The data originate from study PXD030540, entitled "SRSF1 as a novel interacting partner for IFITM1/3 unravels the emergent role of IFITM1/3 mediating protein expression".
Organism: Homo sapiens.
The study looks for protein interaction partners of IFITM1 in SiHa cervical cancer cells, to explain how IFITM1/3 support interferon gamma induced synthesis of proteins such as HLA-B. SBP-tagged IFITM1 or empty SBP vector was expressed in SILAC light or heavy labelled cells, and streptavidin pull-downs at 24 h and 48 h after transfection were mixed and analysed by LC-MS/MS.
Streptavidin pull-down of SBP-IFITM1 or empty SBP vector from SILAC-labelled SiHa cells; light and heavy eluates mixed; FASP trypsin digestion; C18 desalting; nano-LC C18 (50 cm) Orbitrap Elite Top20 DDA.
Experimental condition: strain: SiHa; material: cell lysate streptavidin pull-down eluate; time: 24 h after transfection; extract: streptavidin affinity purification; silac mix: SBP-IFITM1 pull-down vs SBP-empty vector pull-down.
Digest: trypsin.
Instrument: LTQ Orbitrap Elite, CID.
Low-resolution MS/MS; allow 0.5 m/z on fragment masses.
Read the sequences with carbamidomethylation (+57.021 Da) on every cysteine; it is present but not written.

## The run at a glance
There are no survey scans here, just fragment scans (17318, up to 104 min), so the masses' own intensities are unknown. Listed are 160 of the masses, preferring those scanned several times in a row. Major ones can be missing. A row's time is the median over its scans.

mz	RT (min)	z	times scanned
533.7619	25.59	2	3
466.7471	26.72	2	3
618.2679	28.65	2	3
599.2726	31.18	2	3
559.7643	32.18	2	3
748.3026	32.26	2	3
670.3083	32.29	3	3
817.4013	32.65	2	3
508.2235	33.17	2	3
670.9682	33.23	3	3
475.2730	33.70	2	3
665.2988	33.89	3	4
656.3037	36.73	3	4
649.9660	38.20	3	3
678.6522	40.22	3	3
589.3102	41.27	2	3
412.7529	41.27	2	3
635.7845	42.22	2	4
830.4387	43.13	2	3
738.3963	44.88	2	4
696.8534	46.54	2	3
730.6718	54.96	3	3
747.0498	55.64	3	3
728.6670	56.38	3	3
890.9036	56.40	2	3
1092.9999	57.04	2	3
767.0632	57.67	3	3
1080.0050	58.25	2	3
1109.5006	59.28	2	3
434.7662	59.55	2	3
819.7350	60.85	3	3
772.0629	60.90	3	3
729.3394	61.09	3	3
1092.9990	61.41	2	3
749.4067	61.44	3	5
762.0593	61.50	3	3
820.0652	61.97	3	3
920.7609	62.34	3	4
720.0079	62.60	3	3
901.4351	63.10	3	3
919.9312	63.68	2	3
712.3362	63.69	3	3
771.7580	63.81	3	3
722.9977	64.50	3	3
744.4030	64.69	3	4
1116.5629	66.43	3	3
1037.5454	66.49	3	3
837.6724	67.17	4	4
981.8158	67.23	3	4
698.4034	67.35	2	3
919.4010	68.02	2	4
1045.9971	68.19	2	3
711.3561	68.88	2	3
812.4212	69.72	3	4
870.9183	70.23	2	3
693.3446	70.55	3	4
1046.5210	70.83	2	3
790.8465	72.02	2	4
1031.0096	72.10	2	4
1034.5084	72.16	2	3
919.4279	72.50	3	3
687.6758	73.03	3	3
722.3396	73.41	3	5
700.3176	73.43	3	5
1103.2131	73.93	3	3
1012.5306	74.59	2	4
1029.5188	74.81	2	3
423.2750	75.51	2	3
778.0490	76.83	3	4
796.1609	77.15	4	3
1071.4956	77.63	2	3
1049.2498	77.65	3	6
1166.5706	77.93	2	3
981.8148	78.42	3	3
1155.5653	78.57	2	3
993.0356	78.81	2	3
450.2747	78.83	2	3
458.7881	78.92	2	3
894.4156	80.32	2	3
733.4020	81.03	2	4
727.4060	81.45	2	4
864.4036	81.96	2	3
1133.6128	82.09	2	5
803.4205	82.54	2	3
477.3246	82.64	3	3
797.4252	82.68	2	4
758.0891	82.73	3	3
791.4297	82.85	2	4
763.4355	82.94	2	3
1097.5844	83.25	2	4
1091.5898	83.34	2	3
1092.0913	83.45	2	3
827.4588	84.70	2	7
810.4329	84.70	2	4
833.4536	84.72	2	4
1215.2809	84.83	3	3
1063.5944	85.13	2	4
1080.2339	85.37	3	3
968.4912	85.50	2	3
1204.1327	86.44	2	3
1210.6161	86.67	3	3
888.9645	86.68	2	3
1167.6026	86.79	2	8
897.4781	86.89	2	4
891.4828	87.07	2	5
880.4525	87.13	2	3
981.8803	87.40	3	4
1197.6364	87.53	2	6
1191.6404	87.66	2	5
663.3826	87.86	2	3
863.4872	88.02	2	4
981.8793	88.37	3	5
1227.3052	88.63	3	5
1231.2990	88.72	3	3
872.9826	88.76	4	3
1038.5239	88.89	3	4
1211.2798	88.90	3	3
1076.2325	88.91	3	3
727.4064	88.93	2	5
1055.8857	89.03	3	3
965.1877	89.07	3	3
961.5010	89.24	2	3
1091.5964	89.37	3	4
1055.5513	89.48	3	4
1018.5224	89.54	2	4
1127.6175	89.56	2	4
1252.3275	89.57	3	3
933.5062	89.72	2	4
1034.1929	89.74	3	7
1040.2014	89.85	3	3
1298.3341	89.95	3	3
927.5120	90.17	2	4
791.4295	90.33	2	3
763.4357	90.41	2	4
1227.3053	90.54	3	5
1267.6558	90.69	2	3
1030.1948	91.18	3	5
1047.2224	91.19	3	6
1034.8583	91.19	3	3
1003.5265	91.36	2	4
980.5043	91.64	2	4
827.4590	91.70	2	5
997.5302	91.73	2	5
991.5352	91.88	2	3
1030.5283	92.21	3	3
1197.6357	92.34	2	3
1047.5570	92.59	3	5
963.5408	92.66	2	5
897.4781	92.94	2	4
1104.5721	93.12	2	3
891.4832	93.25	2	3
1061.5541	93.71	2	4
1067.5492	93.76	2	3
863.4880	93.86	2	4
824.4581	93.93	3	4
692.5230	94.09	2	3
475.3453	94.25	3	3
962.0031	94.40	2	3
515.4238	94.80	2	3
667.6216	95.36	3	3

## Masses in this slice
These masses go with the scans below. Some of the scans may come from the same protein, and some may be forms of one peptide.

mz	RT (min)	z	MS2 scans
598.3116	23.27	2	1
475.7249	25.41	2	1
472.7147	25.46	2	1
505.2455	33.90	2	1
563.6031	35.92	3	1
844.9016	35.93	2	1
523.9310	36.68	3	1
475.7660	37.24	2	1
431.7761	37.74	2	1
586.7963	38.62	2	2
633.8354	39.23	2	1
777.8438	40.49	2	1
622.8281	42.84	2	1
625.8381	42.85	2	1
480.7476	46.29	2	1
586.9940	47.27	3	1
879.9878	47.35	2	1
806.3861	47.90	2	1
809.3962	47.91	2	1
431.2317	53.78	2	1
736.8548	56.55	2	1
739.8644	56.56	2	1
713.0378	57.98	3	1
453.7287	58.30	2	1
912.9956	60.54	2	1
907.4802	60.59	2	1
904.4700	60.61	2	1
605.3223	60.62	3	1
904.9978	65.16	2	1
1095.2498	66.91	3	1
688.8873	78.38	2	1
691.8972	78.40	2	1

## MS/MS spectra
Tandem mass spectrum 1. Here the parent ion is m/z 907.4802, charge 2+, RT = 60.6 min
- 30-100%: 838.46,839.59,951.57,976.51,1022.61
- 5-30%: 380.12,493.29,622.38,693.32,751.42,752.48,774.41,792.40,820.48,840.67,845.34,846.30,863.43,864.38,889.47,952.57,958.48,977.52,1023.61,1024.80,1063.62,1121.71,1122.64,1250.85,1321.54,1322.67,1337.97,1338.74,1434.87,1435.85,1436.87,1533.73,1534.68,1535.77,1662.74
Candidate sequences:
1) AYLESEVAISEELVQK(+6) (99%)
Peak assignments:
380.12 → y3
493.29 → y4
622.38 → y5
693.32 → b6
751.42 → y6
752.48 → y6 M+1
774.41 → b7-H2O
792.40 → b7
820.48 → y7-H2O
838.46 → y7
839.59 → y7 M+1
845.34 → b8-H2O
846.30 → b8-H2O M+1
863.43 → b8
864.38 → b8 M+1
951.57 → y8
952.57 → y8 M+1
958.48 → b9-H2O
976.51 → b9
977.52 → b9 M+1
1022.61 → y9
1023.61 → y9 M+1
1063.62 → b10
1121.71 → y10
1122.64 → y10 M+1
1250.85 → y11
1321.54 → b12
1322.67 → b12 M+1
1434.87 → b13
1435.85 → b13 M+1
1533.73 → b14
1534.68 → b14 M+1

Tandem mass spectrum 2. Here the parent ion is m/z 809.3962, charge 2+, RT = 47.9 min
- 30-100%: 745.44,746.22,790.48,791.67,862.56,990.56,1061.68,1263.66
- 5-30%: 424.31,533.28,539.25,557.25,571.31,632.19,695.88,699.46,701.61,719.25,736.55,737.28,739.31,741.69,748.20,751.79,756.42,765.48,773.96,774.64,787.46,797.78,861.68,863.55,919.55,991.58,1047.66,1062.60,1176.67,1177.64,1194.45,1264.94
Candidate sequences:
1) AGPESDAQYQFTGIK(+6) (99%)
Peak assignments:
424.31 → y4
539.25 → b6-H2O
557.25 → b6
571.31 → y5
699.46 → y6
736.55 → y13-H2O++
739.31 → b8-NH3
745.44 → y13++
756.42 → b8
773.96 → y14++
862.56 → y7
863.55 → y7 M+1
919.55 → b9
990.56 → y8
991.58 → y8 M+1
1061.68 → y9
1062.60 → y9 M+1
1176.67 → y10
1177.64 → y10 M+1
1194.45 → b11
1263.66 → y11

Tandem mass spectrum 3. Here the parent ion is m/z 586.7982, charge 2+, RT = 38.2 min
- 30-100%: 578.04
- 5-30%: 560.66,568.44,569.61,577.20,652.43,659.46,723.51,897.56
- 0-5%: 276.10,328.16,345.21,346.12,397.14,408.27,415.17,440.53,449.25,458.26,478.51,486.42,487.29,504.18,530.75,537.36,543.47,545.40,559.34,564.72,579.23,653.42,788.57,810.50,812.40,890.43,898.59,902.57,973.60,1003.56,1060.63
Candidate sequences:
1) QFSSADEAALK(+6) (99%)
Peak assignments:
345.21 → b3-H2O
449.25 → y9++
537.36 → y5
578.04 → prec-H2O++
652.43 → y6
653.42 → y6 M+1
723.51 → y7
810.50 → y8
890.43 → b9-NH3
897.56 → y9
898.59 → y9 M+1

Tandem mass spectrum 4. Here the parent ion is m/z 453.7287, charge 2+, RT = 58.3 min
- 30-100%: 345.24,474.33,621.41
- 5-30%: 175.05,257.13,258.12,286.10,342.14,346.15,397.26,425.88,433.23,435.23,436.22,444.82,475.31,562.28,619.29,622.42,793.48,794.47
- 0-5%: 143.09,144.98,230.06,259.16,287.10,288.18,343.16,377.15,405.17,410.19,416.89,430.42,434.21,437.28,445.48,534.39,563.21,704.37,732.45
Candidate sequences:
1) DSTEMR(+6)R(+6) (55%)
Peak assignments:
175.05 → a2
286.10 → b3-H2O
405.17 → a4
433.23 → b4
434.21 → b4 M+1
444.82 → prec-H2O++
474.33 → y3
475.31 → y3 M+1
704.37 → y5

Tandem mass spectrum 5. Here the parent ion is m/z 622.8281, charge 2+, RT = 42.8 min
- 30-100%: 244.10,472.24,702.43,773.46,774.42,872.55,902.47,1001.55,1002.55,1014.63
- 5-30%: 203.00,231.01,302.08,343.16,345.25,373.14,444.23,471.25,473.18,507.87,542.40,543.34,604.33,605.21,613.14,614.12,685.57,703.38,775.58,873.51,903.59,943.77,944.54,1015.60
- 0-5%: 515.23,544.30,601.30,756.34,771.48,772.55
Candidate sequences:
1) MVAAVACAQVPK (99%)
Peak assignments:
244.10 → y2
302.08 → b3
343.16 → y3
345.25 → a4
373.14 → b4
444.23 → a5
471.25 → y4
472.24 → b5
473.18 → b5 M+1
507.87 → y10++
542.40 → y5
543.34 → b6
544.30 → b6 M+1
614.12 → prec-H2O++
702.43 → y6
703.38 → b7
773.46 → y7
872.55 → y8
873.51 → y8 M+1
902.47 → b9
903.59 → b9 M+1
1001.55 → b10
1002.55 → b10 M+1
1014.63 → y10
1015.60 → y10 M+1

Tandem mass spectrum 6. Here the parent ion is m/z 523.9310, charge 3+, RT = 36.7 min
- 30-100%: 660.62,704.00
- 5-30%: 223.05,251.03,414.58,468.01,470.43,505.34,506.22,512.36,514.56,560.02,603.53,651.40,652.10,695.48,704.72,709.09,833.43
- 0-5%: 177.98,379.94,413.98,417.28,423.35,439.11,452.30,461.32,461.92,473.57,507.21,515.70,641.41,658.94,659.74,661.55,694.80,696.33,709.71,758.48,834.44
Candidate sequences:
1) YSNSALGHVNCTIK(+6) (99%)
Peak assignments:
223.05 → a2
251.03 → b2
452.30 → b4
468.01 → y8++
560.02 → y10++
603.53 → y11++
641.41 → y5
660.62 → y12++
704.00 → y13++
709.09 → b13++

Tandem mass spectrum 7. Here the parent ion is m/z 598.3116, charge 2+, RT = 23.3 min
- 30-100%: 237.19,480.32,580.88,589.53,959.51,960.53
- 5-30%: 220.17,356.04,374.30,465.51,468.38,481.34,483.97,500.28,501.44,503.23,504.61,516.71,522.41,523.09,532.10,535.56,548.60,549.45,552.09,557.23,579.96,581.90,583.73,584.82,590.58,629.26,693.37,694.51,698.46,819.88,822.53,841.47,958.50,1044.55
Candidate sequences:
1) VHHEPQLSDK(+6) (99%)
Peak assignments:
220.17 → b2-NH3
237.19 → b2
374.30 → b3
468.38 → y4
480.32 → y8++
503.23 → b4
522.41 → b9++
589.53 → prec-H2O++
693.37 → y6
822.53 → y7
841.47 → b7
959.51 → y8
960.53 → y8 M+1

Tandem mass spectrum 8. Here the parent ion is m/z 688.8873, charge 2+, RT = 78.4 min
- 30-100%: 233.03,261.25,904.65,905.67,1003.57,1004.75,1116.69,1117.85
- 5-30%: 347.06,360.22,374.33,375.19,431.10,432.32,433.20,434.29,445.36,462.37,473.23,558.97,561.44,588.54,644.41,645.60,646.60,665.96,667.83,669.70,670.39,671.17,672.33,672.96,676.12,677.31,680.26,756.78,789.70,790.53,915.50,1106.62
Candidate sequences:
1) LFLVDDLVDSLK (99%)
Peak assignments:
233.03 → a2
261.25 → b2
347.06 → y3
374.33 → b3
375.19 → b3 M+1
445.36 → a4 or y4-NH3
462.37 → y4
473.23 → b4
558.97 → y10++
561.44 → y5
588.54 → b5
789.70 → y7
790.53 → y7 M+1
904.65 → y8
905.67 → y8 M+1
915.50 → b8
1003.57 → y9
1004.75 → y9 M+1
1116.69 → y10
1117.85 → y10 M+1

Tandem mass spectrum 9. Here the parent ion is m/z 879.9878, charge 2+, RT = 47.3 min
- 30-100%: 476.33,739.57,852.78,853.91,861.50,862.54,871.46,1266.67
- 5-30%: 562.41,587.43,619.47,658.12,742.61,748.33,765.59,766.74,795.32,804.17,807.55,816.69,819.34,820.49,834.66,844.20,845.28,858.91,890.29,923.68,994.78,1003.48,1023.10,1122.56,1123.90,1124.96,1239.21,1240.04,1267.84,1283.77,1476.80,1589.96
Candidate sequences:
1) QFSSADEAALK(+6)EPIIK(+6) (99%)
Peak assignments:
476.33 → y4
562.41 → y10++
587.43 → y5-H2O
619.47 → b6-NH3
739.57 → y6
742.61 → y14++
748.33 → b7-NH3
765.59 → b7
804.17 → b15++
819.34 → b8-NH3
834.66 → y7-H2O
852.78 → y7
871.46 → prec-H2O++
923.68 → y8
994.78 → y9
1003.48 → b10-NH3
1123.90 → y10
1124.96 → y10 M+1
1266.67 → b12-NH3
1267.84 → b12-NH3 M+1
1283.77 → b12
1476.80 → b14-NH3
1589.96 → b15-NH3

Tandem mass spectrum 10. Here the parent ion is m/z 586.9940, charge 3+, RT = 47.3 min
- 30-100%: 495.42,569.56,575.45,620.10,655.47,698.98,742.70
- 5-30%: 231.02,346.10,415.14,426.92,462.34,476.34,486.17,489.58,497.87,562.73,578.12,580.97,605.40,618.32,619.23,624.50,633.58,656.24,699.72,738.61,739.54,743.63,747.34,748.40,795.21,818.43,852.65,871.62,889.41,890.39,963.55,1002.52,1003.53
Same neutral mass as scan 9, at another charge and at about the same time. Recurring here: scan 9's y4, y6, y7, y10++ and y14++.
Candidate sequences:
1) QFSSADEAALK(+6)EPIIK(+6) (99%)
Peak assignments:
346.10 → b3-NH3
426.92 → y7++
462.34 → y8++
476.34 → y4
495.42 → y14+++
497.87 → y9++
562.73 → y10++
578.12 → b11++
605.40 → y5
618.32 → b6-H2O
620.10 → y11++
633.58 → b12-H2O++
655.47 → y12++
698.98 → y13++
738.61 → b14-H2O++
739.54 → y6
742.70 → y14++
747.34 → b14++ or b7-H2O
795.21 → b15-H2O++
852.65 → y7
889.41 → b9-H2O
1002.52 → b10-H2O
1003.53 → b10-H2O M+1

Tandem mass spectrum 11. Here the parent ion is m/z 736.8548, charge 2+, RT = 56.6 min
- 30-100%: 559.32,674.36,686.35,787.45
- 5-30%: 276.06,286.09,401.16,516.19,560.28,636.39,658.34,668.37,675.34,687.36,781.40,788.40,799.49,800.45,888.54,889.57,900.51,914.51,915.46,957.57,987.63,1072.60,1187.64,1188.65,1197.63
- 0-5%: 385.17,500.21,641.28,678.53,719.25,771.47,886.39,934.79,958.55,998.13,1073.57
Candidate sequences:
1) VWDDGIIDPADTR (99%)
Peak assignments:
276.06 → y2
286.09 → b2
401.16 → b3
516.19 → b4
559.32 → y5
560.28 → y5 M+1
658.34 → a6
668.37 → b6-H2O
674.36 → y6
675.34 → y6 M+1
678.53 → y12-H2O++
686.35 → b6
687.36 → b6 M+1
771.47 → a7
781.40 → b7-H2O
787.45 → y7
788.40 → y7 M+1
799.49 → b7
800.45 → b7 M+1
886.39 → a8
900.51 → y8
914.51 → b8
915.46 → b8 M+1
957.57 → y9
958.55 → y9 M+1
1072.60 → y10
1073.57 → y10 M+1
1187.64 → y11
1188.65 → y11 M+1
1197.63 → b11

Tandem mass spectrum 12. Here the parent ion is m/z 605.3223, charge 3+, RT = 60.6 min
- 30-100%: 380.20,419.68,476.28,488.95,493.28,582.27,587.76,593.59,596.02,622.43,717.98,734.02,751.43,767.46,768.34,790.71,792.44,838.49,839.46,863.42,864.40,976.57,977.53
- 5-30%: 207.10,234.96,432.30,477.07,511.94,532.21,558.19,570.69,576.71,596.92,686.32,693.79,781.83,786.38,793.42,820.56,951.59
Same neutral mass as scan 1, in a different charge state and at about the same time. Shared peaks include scan 1's b8, b9, y3, y4, y5, y6, y7 and y8.
Candidate sequences:
1) AYLESEVAISEELVQK(+6) (99%)
Peak assignments:
207.10 → a2
380.20 → y3
432.30 → b8++
476.28 → y8++
488.95 → b9++
493.28 → y4
511.94 → y9++
532.21 → b10++
587.76 → b11-H2O++
622.43 → y5
717.98 → b13++
734.02 → y13++
751.43 → y6
767.46 → b14++
790.71 → y14++
792.44 → b7
793.42 → b7 M+1
820.56 → y7-H2O
838.49 → y7
839.46 → y7 M+1
863.42 → b8
864.40 → b8 M+1
951.59 → y8
976.57 → b9
977.53 → b9 M+1

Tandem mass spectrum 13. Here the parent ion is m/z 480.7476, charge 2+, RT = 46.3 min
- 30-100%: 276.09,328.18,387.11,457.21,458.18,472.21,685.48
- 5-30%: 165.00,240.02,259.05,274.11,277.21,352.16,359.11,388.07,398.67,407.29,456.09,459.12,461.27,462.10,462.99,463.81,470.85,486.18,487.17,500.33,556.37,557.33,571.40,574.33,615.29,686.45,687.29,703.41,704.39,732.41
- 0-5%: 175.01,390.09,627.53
Candidate sequences:
1) EQFVEFR(+6) (99%)
Peak assignments:
240.02 → b2-H2O
328.18 → y2
352.16 → y5++
387.11 → b3-H2O
457.21 → y3
472.21 → prec-H2O++
486.18 → b4-H2O
556.37 → y4
557.33 → y4 M+1
615.29 → b5-H2O
703.41 → y5
704.39 → y5 M+1

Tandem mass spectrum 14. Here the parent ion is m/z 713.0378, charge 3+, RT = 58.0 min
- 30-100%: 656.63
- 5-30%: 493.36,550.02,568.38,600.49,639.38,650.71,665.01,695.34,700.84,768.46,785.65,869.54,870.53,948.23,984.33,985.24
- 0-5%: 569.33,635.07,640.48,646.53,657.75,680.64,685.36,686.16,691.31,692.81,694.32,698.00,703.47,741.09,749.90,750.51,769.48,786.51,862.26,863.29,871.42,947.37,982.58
Candidate sequences: no confident match

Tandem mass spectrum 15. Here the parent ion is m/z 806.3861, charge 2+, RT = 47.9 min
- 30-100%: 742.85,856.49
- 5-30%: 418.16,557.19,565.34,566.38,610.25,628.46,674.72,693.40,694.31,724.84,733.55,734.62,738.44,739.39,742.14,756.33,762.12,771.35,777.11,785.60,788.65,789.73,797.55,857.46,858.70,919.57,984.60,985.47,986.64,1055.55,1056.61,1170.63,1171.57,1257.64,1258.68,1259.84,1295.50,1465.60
Relative to scan 2, this peptide measures about 6.02 Da lighter. The peaks in common include scan 2's b6, b8 and b9. Shifted by that mass: that scan's y4 to 418.16, y5 to 565.34, y6 to 693.40, y7 to 856.49, y8 to 984.60.
Candidate sequences:
1) AGPESDAQYQFTGIK (99%)
Peak assignments:
418.16 → y4
557.19 → b6
565.34 → y5
566.38 → y5 M+1
610.25 → b7-H2O
628.46 → b7
693.40 → y6
694.31 → y6 M+1
733.55 → y13-H2O++
738.44 → b8-H2O
742.85 → y13++
756.33 → b8
762.12 → y14-H2O++
771.35 → y14++
797.55 → prec-H2O++
856.49 → y7
857.46 → y7 M+1
919.57 → b9
984.60 → y8
985.47 → y8 M+1
1055.55 → y9
1056.61 → y9 M+1
1170.63 → y10
1171.57 → y10 M+1
1257.64 → y11
1258.68 → y11 M+1
1295.50 → b12
1465.60 → b14

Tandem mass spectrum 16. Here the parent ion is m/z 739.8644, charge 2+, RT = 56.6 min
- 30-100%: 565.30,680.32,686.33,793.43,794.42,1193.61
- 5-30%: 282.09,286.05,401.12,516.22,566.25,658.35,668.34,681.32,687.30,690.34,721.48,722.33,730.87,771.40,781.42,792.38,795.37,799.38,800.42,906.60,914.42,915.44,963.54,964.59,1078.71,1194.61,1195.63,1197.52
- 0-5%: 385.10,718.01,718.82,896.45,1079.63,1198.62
Against scan 11, the neutral mass is about 6.02 Da heavier. Shared peaks include scan 11's b2, b3, b4, b6, b7, b8 and b11. Shifted by that mass: that scan's y2 to 282.09, y5 to 565.30, y6 to 680.32, y7 to 793.43, y8 to 906.60.
Candidate sequences:
1) VWDDGIIDPADTR(+6) (99%)
Peak assignments:
282.09 → y2
286.05 → b2
401.12 → b3
516.22 → b4
565.30 → y5
566.25 → y5 M+1
658.35 → a6
668.34 → b6-H2O
680.32 → y6
681.32 → y6 M+1
686.33 → b6
687.30 → b6 M+1
690.34 → y12++
730.87 → prec-H2O++
771.40 → a7
781.42 → b7-H2O
793.43 → y7
794.42 → y7 M+1
799.38 → b7
800.42 → b7 M+1
896.45 → b8-H2O
906.60 → y8
914.42 → b8
915.44 → b8 M+1
963.54 → y9
964.59 → y9 M+1
1078.71 → y10
1079.63 → y10 M+1
1193.61 → y11
1194.61 → y11 M+1
1197.52 → b11
1198.62 → b11 M+1

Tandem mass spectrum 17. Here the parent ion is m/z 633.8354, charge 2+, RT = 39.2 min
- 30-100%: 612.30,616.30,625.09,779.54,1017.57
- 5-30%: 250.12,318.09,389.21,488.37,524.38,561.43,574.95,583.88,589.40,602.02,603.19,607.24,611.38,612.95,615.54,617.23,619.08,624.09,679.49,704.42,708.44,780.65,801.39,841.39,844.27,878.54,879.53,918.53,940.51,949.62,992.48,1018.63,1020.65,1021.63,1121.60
Candidate sequences:
1) M(ox)VAAVACAQVPK(+6) (99%)
Peak assignments:
250.12 → y2
318.09 → b3
389.21 → b4
488.37 → b5
625.09 → prec-H2O++
708.44 → y6
779.54 → y7
780.65 → y7 M+1
878.54 → y8
879.53 → y8 M+1
918.53 → b9
949.62 → y9
1017.57 → b10
1018.63 → b10 M+1
1020.65 → y10
1021.63 → y10 M+1

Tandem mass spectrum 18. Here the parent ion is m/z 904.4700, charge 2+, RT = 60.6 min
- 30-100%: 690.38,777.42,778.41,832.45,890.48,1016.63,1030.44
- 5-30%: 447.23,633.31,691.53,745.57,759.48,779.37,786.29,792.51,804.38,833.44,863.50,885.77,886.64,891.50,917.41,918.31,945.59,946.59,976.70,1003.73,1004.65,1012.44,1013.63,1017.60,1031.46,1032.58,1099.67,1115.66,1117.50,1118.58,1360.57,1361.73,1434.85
Compared with scan 12, the neutral mass is about 6.02 Da lighter. Shared peaks include scan 12's b7, b8 and b9. Moved by the same mass: that scan's y6 to 745.57, y7 to 832.45, y8 to 945.59.
Candidate sequences:
1) AYLESEVAISEELVQK (90%)
Peak assignments:
745.57 → y6
792.51 → b7
832.45 → y7
833.44 → y7 M+1
863.50 → b8
945.59 → y8
946.59 → y8 M+1
976.70 → b9
1016.63 → y9
1017.60 → y9 M+1
1115.66 → y10
1434.85 → b13

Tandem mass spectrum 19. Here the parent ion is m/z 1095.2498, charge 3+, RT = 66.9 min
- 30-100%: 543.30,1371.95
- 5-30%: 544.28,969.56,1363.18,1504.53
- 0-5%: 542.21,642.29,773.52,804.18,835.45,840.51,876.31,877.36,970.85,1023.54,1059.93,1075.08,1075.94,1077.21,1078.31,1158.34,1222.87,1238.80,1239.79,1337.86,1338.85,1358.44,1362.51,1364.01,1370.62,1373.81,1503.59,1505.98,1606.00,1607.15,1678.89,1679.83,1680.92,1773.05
Candidate sequences:
1) K(+6)PAAGLSAAPVPTAPAAGAPLMDFGNDFVPPAPR(+6) (90%)
Peak assignments:
543.30 → y5
773.52 → b9
969.56 → b11
1023.54 → y20++
1158.34 → y23++
1238.80 → b14
1239.79 → b14 M+1
1337.86 → y12
1338.85 → y12 M+1
1363.18 → b29-NH3++
1370.62 → y28++
1606.00 → b19
1607.15 → b19 M+1
1678.89 → y15
1679.83 → y15 M+1

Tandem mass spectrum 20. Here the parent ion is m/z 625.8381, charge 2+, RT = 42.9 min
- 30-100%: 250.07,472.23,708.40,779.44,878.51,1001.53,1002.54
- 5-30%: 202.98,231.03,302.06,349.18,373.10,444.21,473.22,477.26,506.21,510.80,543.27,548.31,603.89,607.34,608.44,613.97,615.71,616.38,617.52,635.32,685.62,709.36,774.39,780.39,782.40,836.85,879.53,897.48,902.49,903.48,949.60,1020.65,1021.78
Relative to scan 5, the neutral mass is about 6.02 Da heavier. The peaks in common include scan 5's b3, b4, b5, b6, b9 and b10. Moved by the same mass: that scan's y2 to 250.07, y3 to 349.18, y4 to 477.26, y5 to 548.31, y6 to 708.40.
Candidate sequences:
1) MVAAVACAQVPK(+6) (99%)
Peak assignments:
231.03 → b2
250.07 → y2
302.06 → b3
349.18 → y3
373.10 → b4
444.21 → a5
472.23 → b5
473.22 → b5 M+1
477.26 → y4
510.80 → y10++
543.27 → b6
548.31 → y5
708.40 → y6
709.36 → y6 M+1
774.39 → b8
779.44 → y7
780.39 → y7 M+1
878.51 → y8
879.53 → y8 M+1
902.49 → b9
903.48 → b9 M+1
949.60 → y9
1001.53 → b10
1002.54 → b10 M+1
1020.65 → y10
1021.78 → y10 M+1

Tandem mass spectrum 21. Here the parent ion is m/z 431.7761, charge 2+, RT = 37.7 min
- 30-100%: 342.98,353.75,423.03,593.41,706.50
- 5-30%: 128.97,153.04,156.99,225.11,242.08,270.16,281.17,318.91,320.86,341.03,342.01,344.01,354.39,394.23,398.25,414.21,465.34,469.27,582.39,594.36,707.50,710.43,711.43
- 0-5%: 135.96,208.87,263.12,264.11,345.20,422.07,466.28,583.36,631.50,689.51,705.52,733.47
Candidate sequences:
1) GVIQAIQK(+6) (99%)
Peak assignments:
153.04 → y1
156.99 → b2
263.12 → y2-H2O
264.11 → y2-NH3
270.16 → b3
281.17 → y2
353.75 → y6++
394.23 → y3
398.25 → b4
423.03 → prec-H2O++
465.34 → y4
466.28 → y4 M+1
469.27 → b5
582.39 → b6
583.36 → b6 M+1
593.41 → y5
594.36 → y5 M+1
689.51 → y6-NH3
706.50 → y6
707.50 → y6 M+1
710.43 → b7
711.43 → b7 M+1

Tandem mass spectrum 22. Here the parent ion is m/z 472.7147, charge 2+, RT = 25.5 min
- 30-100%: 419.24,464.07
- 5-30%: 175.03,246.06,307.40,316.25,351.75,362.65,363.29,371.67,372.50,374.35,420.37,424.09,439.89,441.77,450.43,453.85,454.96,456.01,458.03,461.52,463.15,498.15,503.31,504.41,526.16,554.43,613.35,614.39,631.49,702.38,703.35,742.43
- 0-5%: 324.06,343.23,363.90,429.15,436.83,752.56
Candidate sequences:
1) SDEGHPFR (98%)
Peak assignments:
307.40 → y5++
371.67 → y6++
419.24 → y3
420.37 → y3 M+1
429.15 → y7++
464.07 → prec-H2O++
526.16 → b5
613.35 → y5
742.43 → y6

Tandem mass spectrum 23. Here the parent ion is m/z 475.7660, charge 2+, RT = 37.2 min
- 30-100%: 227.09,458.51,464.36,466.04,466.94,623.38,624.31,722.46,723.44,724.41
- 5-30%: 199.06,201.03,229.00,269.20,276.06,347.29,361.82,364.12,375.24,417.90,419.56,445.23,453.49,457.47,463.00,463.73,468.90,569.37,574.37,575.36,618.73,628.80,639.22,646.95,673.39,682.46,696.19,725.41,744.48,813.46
Candidate sequences:
1) LDVGNAEVK(+6) (98%)
Peak assignments:
201.03 → a2
227.09 → y4++
229.00 → b2
361.82 → y7++
466.94 → prec-H2O++
623.38 → y6
722.46 → y7

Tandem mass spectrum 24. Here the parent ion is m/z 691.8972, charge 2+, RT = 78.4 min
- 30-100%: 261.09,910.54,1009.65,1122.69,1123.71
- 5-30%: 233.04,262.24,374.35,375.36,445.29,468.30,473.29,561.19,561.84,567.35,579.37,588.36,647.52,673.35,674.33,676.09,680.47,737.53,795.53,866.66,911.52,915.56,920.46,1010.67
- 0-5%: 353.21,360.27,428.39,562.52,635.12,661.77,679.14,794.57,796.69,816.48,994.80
Against scan 8, the neutral mass is about 6.02 Da heavier. Shared peaks include scan 8's b2, b3, b4, b5 and b8. Shifted by that mass: scan 8's y3 to 353.21, y4 to 468.30, y5 to 567.35, y7 to 795.53, y8 to 910.54.
Candidate sequences:
1) LFLVDDLVDSLK(+6) (99%)
Peak assignments:
261.09 → b2
353.21 → y3
374.35 → b3
375.36 → b3 M+1
445.29 → a4
468.30 → y4
473.29 → b4
561.84 → y10++
567.35 → y5
588.36 → b5
680.47 → y6
795.53 → y7
796.69 → y7 M+1
816.48 → b7
910.54 → y8
911.52 → y8 M+1
915.56 → b8
1009.65 → y9
1010.67 → y9 M+1
1122.69 → y10
1123.71 → y10 M+1

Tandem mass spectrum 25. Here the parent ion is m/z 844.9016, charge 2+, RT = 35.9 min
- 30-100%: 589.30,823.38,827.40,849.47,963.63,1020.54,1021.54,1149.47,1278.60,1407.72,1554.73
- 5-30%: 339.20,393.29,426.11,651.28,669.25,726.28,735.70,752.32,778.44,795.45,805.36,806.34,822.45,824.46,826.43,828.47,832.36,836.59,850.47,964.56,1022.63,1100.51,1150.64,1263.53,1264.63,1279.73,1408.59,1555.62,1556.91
Candidate sequences:
1) K(+6)FEEEGNPYYSSAR(+6) (99%)
Peak assignments:
339.20 → y3
393.29 → b3-H2O
426.11 → y4
589.30 → y5
651.28 → b5-H2O
669.25 → b5
726.28 → b6
752.32 → y6
822.45 → b7-H2O
823.38 → b7-NH3
824.46 → b7-NH3 M+1
832.36 → y7-NH3
849.47 → y7
850.47 → y7 M+1
963.63 → y8
964.56 → y8 M+1
1020.54 → y9
1021.54 → y9 M+1
1100.51 → b9
1149.47 → y10
1150.64 → y10 M+1
1263.53 → b10
1264.63 → b10 M+1
1278.60 → y11
1279.73 → y11 M+1
1407.72 → y12
1408.59 → y12 M+1
1554.73 → y13
1555.62 → y13 M+1

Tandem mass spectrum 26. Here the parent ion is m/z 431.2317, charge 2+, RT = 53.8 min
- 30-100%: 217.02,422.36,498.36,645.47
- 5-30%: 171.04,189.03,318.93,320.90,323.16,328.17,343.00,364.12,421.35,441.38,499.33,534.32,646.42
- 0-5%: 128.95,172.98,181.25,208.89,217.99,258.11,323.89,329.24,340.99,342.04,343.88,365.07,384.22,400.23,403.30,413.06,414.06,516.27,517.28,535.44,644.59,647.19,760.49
Candidate sequences:
1) TDFGIFR(+6) (99%)
Peak assignments:
181.25 → y1
189.03 → a2
217.02 → b2
323.16 → y5++
328.17 → y2
364.12 → b3
365.07 → b3 M+1
403.30 → b4-H2O
421.35 → b4
422.36 → prec-H2O++
441.38 → y3
498.36 → y4
499.33 → y4 M+1
516.27 → b5-H2O
534.32 → b5
535.44 → b5 M+1
645.47 → y5
646.42 → y5 M+1
760.49 → y6

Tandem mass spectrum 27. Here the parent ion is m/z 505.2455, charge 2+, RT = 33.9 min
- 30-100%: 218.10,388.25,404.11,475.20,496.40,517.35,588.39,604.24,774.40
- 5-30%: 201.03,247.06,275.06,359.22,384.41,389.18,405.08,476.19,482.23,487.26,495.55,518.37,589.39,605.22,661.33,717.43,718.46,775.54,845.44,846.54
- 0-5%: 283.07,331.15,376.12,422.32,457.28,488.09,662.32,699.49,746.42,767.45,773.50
Candidate sequences:
1) EYEAEGIAK (99%)
Peak assignments:
218.10 → y2
275.06 → b2-H2O
331.15 → y3
359.22 → y7++
388.25 → y4
389.18 → y4 M+1
404.11 → b3-H2O
405.08 → b3-H2O M+1
422.32 → b3
475.20 → b4-H2O
476.19 → b4-H2O M+1
496.40 → prec-H2O++
517.35 → y5
518.37 → y5 M+1
588.39 → y6
589.39 → y6 M+1
604.24 → b5-H2O
605.22 → b5-H2O M+1
661.33 → b6-H2O
699.49 → y7-H2O
717.43 → y7
718.46 → y7 M+1
774.40 → b7-H2O
775.54 → b7-H2O M+1
845.44 → b8-H2O
846.54 → b8-H2O M+1

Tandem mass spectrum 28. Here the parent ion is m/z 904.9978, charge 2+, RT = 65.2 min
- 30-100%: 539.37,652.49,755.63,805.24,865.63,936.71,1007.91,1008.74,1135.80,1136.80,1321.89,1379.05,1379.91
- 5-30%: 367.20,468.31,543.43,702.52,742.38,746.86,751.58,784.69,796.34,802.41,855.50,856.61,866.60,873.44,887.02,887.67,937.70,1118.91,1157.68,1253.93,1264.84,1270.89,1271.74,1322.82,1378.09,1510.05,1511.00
Candidate sequences:
1) ISVMGGEQAANVLATITK(+6) (99%)
Peak assignments:
367.20 → y3
468.31 → y4
539.37 → y5
652.49 → y6
751.58 → y7
755.63 → y15++
802.41 → b8
805.24 → y16++
855.50 → b9-H2O
856.61 → b9-H2O M+1
865.63 → y8
866.60 → y8 M+1
873.44 → b9
936.71 → y9
937.70 → y9 M+1
1007.91 → y10
1008.74 → y10 M+1
1118.91 → y11-NH3
1135.80 → y11
1136.80 → y11 M+1
1157.68 → b12
1264.84 → y12
1270.89 → b13
1271.74 → b13 M+1
1321.89 → y13
1322.82 → y13 M+1
1379.05 → y14
1379.91 → y14 M+1
1510.05 → y15
1511.00 → y15 M+1

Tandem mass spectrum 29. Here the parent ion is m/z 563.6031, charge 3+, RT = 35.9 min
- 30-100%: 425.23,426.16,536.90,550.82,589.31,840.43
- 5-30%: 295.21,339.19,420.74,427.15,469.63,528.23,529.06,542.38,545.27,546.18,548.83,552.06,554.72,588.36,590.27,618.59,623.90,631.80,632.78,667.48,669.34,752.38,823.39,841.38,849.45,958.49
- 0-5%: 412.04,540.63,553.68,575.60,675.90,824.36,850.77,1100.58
The same neutral mass as scan 25, in a different charge state and at about the same time. The peaks in common include that scan's b5, b9, y3, y5, y6 and y7.
Candidate sequences:
1) K(+6)FEEEGNPYYSSAR(+6) (99%)
Peak assignments:
295.21 → y5++
339.19 → y3
420.74 → b7++
425.23 → y7++
469.63 → b8++
550.82 → b9++
589.31 → y5
590.27 → y5 M+1
632.78 → b10++
669.34 → b5
675.90 → b11++
752.38 → y6
823.39 → b7-NH3
824.36 → b7-NH3 M+1
840.43 → b7
841.38 → b7 M+1
849.45 → y7
1100.58 → b9

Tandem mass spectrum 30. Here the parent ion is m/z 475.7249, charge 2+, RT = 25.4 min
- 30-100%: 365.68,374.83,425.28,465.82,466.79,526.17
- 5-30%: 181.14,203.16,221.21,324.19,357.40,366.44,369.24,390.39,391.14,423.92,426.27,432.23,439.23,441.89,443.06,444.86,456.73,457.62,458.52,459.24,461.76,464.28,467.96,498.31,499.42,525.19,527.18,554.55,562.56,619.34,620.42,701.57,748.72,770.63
Compared with scan 22, this peptide measures about 6.02 Da heavier. The peaks in common include that scan's b5. Shifted by that mass, divided by the ion's charge: that scan's y3 to 425.28, y5 to 619.34, y6++ to 374.83, y7++ to 432.23.
Candidate sequences:
1) SDEGHPFR(+6) (99%)
Peak assignments:
181.14 → y1
203.16 → b2
365.68 → y6-H2O++
374.83 → y6++
425.28 → y3
426.27 → y3 M+1
432.23 → y7++
466.79 → prec-H2O++
526.17 → b5
527.18 → b5 M+1
619.34 → y5
620.42 → y5 M+1

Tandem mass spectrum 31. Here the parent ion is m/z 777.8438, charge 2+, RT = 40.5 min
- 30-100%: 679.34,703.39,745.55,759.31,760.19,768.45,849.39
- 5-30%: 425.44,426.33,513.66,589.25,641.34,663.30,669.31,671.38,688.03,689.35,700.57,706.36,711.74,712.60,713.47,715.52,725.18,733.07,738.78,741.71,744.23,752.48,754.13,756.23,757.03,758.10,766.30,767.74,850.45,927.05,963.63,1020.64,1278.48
Compared with scan 29, this peptide measures about 134.11 Da lighter. Recurring here: that scan's y5, y6, y7 and y7++. Shifted by that mass: scan 29's b7 to 706.36 (b6 here).
Candidate sequences:
1) FEEEGNPYYSSAR(+6) (99%)
Peak assignments:
425.44 → y7++
426.33 → y4
589.25 → y5
689.35 → b6-NH3
706.36 → b6
752.48 → y6
768.45 → prec-H2O++
849.39 → y7
850.45 → y7 M+1
963.63 → y8
1020.64 → y9

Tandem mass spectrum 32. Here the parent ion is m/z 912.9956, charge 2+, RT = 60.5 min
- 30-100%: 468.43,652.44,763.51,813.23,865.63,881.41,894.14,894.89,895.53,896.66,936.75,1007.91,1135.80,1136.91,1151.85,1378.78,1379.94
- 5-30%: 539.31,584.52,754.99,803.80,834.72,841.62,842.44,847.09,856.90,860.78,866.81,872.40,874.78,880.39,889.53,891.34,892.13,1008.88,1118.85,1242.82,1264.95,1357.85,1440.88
Relative to scan 28, this peptide measures about 16.00 Da heavier. Recurring here: scan 28's y5, y6, y8, y9, y10, y11, y12 and y14. Shifted by that mass, divided by the ion's charge: scan 28's b9 to 889.53, y15++ to 763.51, y16++ to 813.23.
Candidate sequences:
1) ISVM(ox)GGEQAANVLATITK(+6) (99%)
Peak assignments:
468.43 → y4
539.31 → y5
652.44 → y6
763.51 → y15++
813.23 → y16++
856.90 → y17++
865.63 → y8
866.81 → y8 M+1
872.40 → b9-NH3
889.53 → b9
936.75 → y9
1007.91 → y10
1008.88 → y10 M+1
1118.85 → y11-NH3
1135.80 → y11
1136.91 → y11 M+1
1264.95 → y12
1357.85 → b14
1378.78 → y14
1379.94 → y14 M+1
1440.88 → b15-H2O

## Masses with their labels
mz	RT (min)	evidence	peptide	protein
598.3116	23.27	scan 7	VHHEPQLSDK(+6)	CALU
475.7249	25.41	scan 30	SDEGHPFR(+6)	RTN4
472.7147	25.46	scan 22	SDEGHPFR	RTN4
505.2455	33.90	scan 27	EYEAEGIAK	MCCC2
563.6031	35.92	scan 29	K(+6)FEEEGNPYYSSAR(+6)	MCCC2
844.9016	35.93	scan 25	K(+6)FEEEGNPYYSSAR(+6)	MCCC2
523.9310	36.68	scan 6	YSNSALGHVNCTIK(+6)	RTN4
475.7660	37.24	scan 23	LDVGNAEVK(+6)	BCAP31
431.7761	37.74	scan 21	GVIQAIQK(+6)	RTN4
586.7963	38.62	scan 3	QFSSADEAALK(+6)	MCCC2
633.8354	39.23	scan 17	M(ox)VAAVACAQVPK(+6)	MCCC2
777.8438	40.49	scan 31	FEEEGNPYYSSAR(+6)	MCCC2
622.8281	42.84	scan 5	MVAAVACAQVPK	MCCC2
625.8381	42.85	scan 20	MVAAVACAQVPK(+6)	MCCC2
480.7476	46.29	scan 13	EQFVEFR(+6)	CALU
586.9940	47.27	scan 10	QFSSADEAALK(+6)EPIIK(+6)	MCCC2
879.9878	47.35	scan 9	QFSSADEAALK(+6)EPIIK(+6)	MCCC2
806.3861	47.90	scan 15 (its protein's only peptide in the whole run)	AGPESDAQYQFTGIK	ATP5MK (rests on one peptide)
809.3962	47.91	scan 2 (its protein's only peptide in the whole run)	AGPESDAQYQFTGIK(+6)	ATP5MK (rests on one peptide)
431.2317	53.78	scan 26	TDFGIFR(+6)	MCCC2
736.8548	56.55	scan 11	VWDDGIIDPADTR	MCCC2
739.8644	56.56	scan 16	VWDDGIIDPADTR(+6)	MCCC2
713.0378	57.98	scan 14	not assigned	-
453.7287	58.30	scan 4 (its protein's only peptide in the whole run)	DSTEMR(+6)R(+6) (uncertain)	KPNA2, if the peptide is right (rests on one peptide)
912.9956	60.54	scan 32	ISVM(ox)GGEQAANVLATITK(+6)	MCCC2
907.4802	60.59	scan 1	AYLESEVAISEELVQK(+6)	RTN4
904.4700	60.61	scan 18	AYLESEVAISEELVQK	RTN4
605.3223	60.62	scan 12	AYLESEVAISEELVQK(+6)	RTN4
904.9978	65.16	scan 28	ISVMGGEQAANVLATITK(+6)	MCCC2
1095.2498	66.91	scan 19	K(+6)PAAGLSAAPVPTAPAAGAPLMDFGNDFVPPAPR(+6)	RTN4
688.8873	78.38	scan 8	LFLVDDLVDSLK	RTN4
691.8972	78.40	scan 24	LFLVDDLVDSLK(+6)	RTN4

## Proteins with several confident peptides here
- Scans 1, 6, 8, 12, 18, 19, 21, 22, 24 and 30: 6 peptides of Reticulon-4 (RTN4, Q9NQC3). These scans cover residues 58-91, 1059-1104 and 1109-1120 of its 1192 residues.
- Scans 3, 5, 9, 10, 11, 16, 17, 20, 25, 26, 27, 28, 29, 31 and 32: 9 peptides of Methylcrotonoyl-CoA carboxylase beta chain, mitochondrial (MCCC2, Q9HCC0). These scans cover residues 412-420, 425-436, 470-487, 496-538 and 556-562 of its 563 residues.
- Scans 7 and 13: 2 peptides of Calumenin (CALU, O43852). These scans cover residues 28-37 and 235-241 of its 315 residues.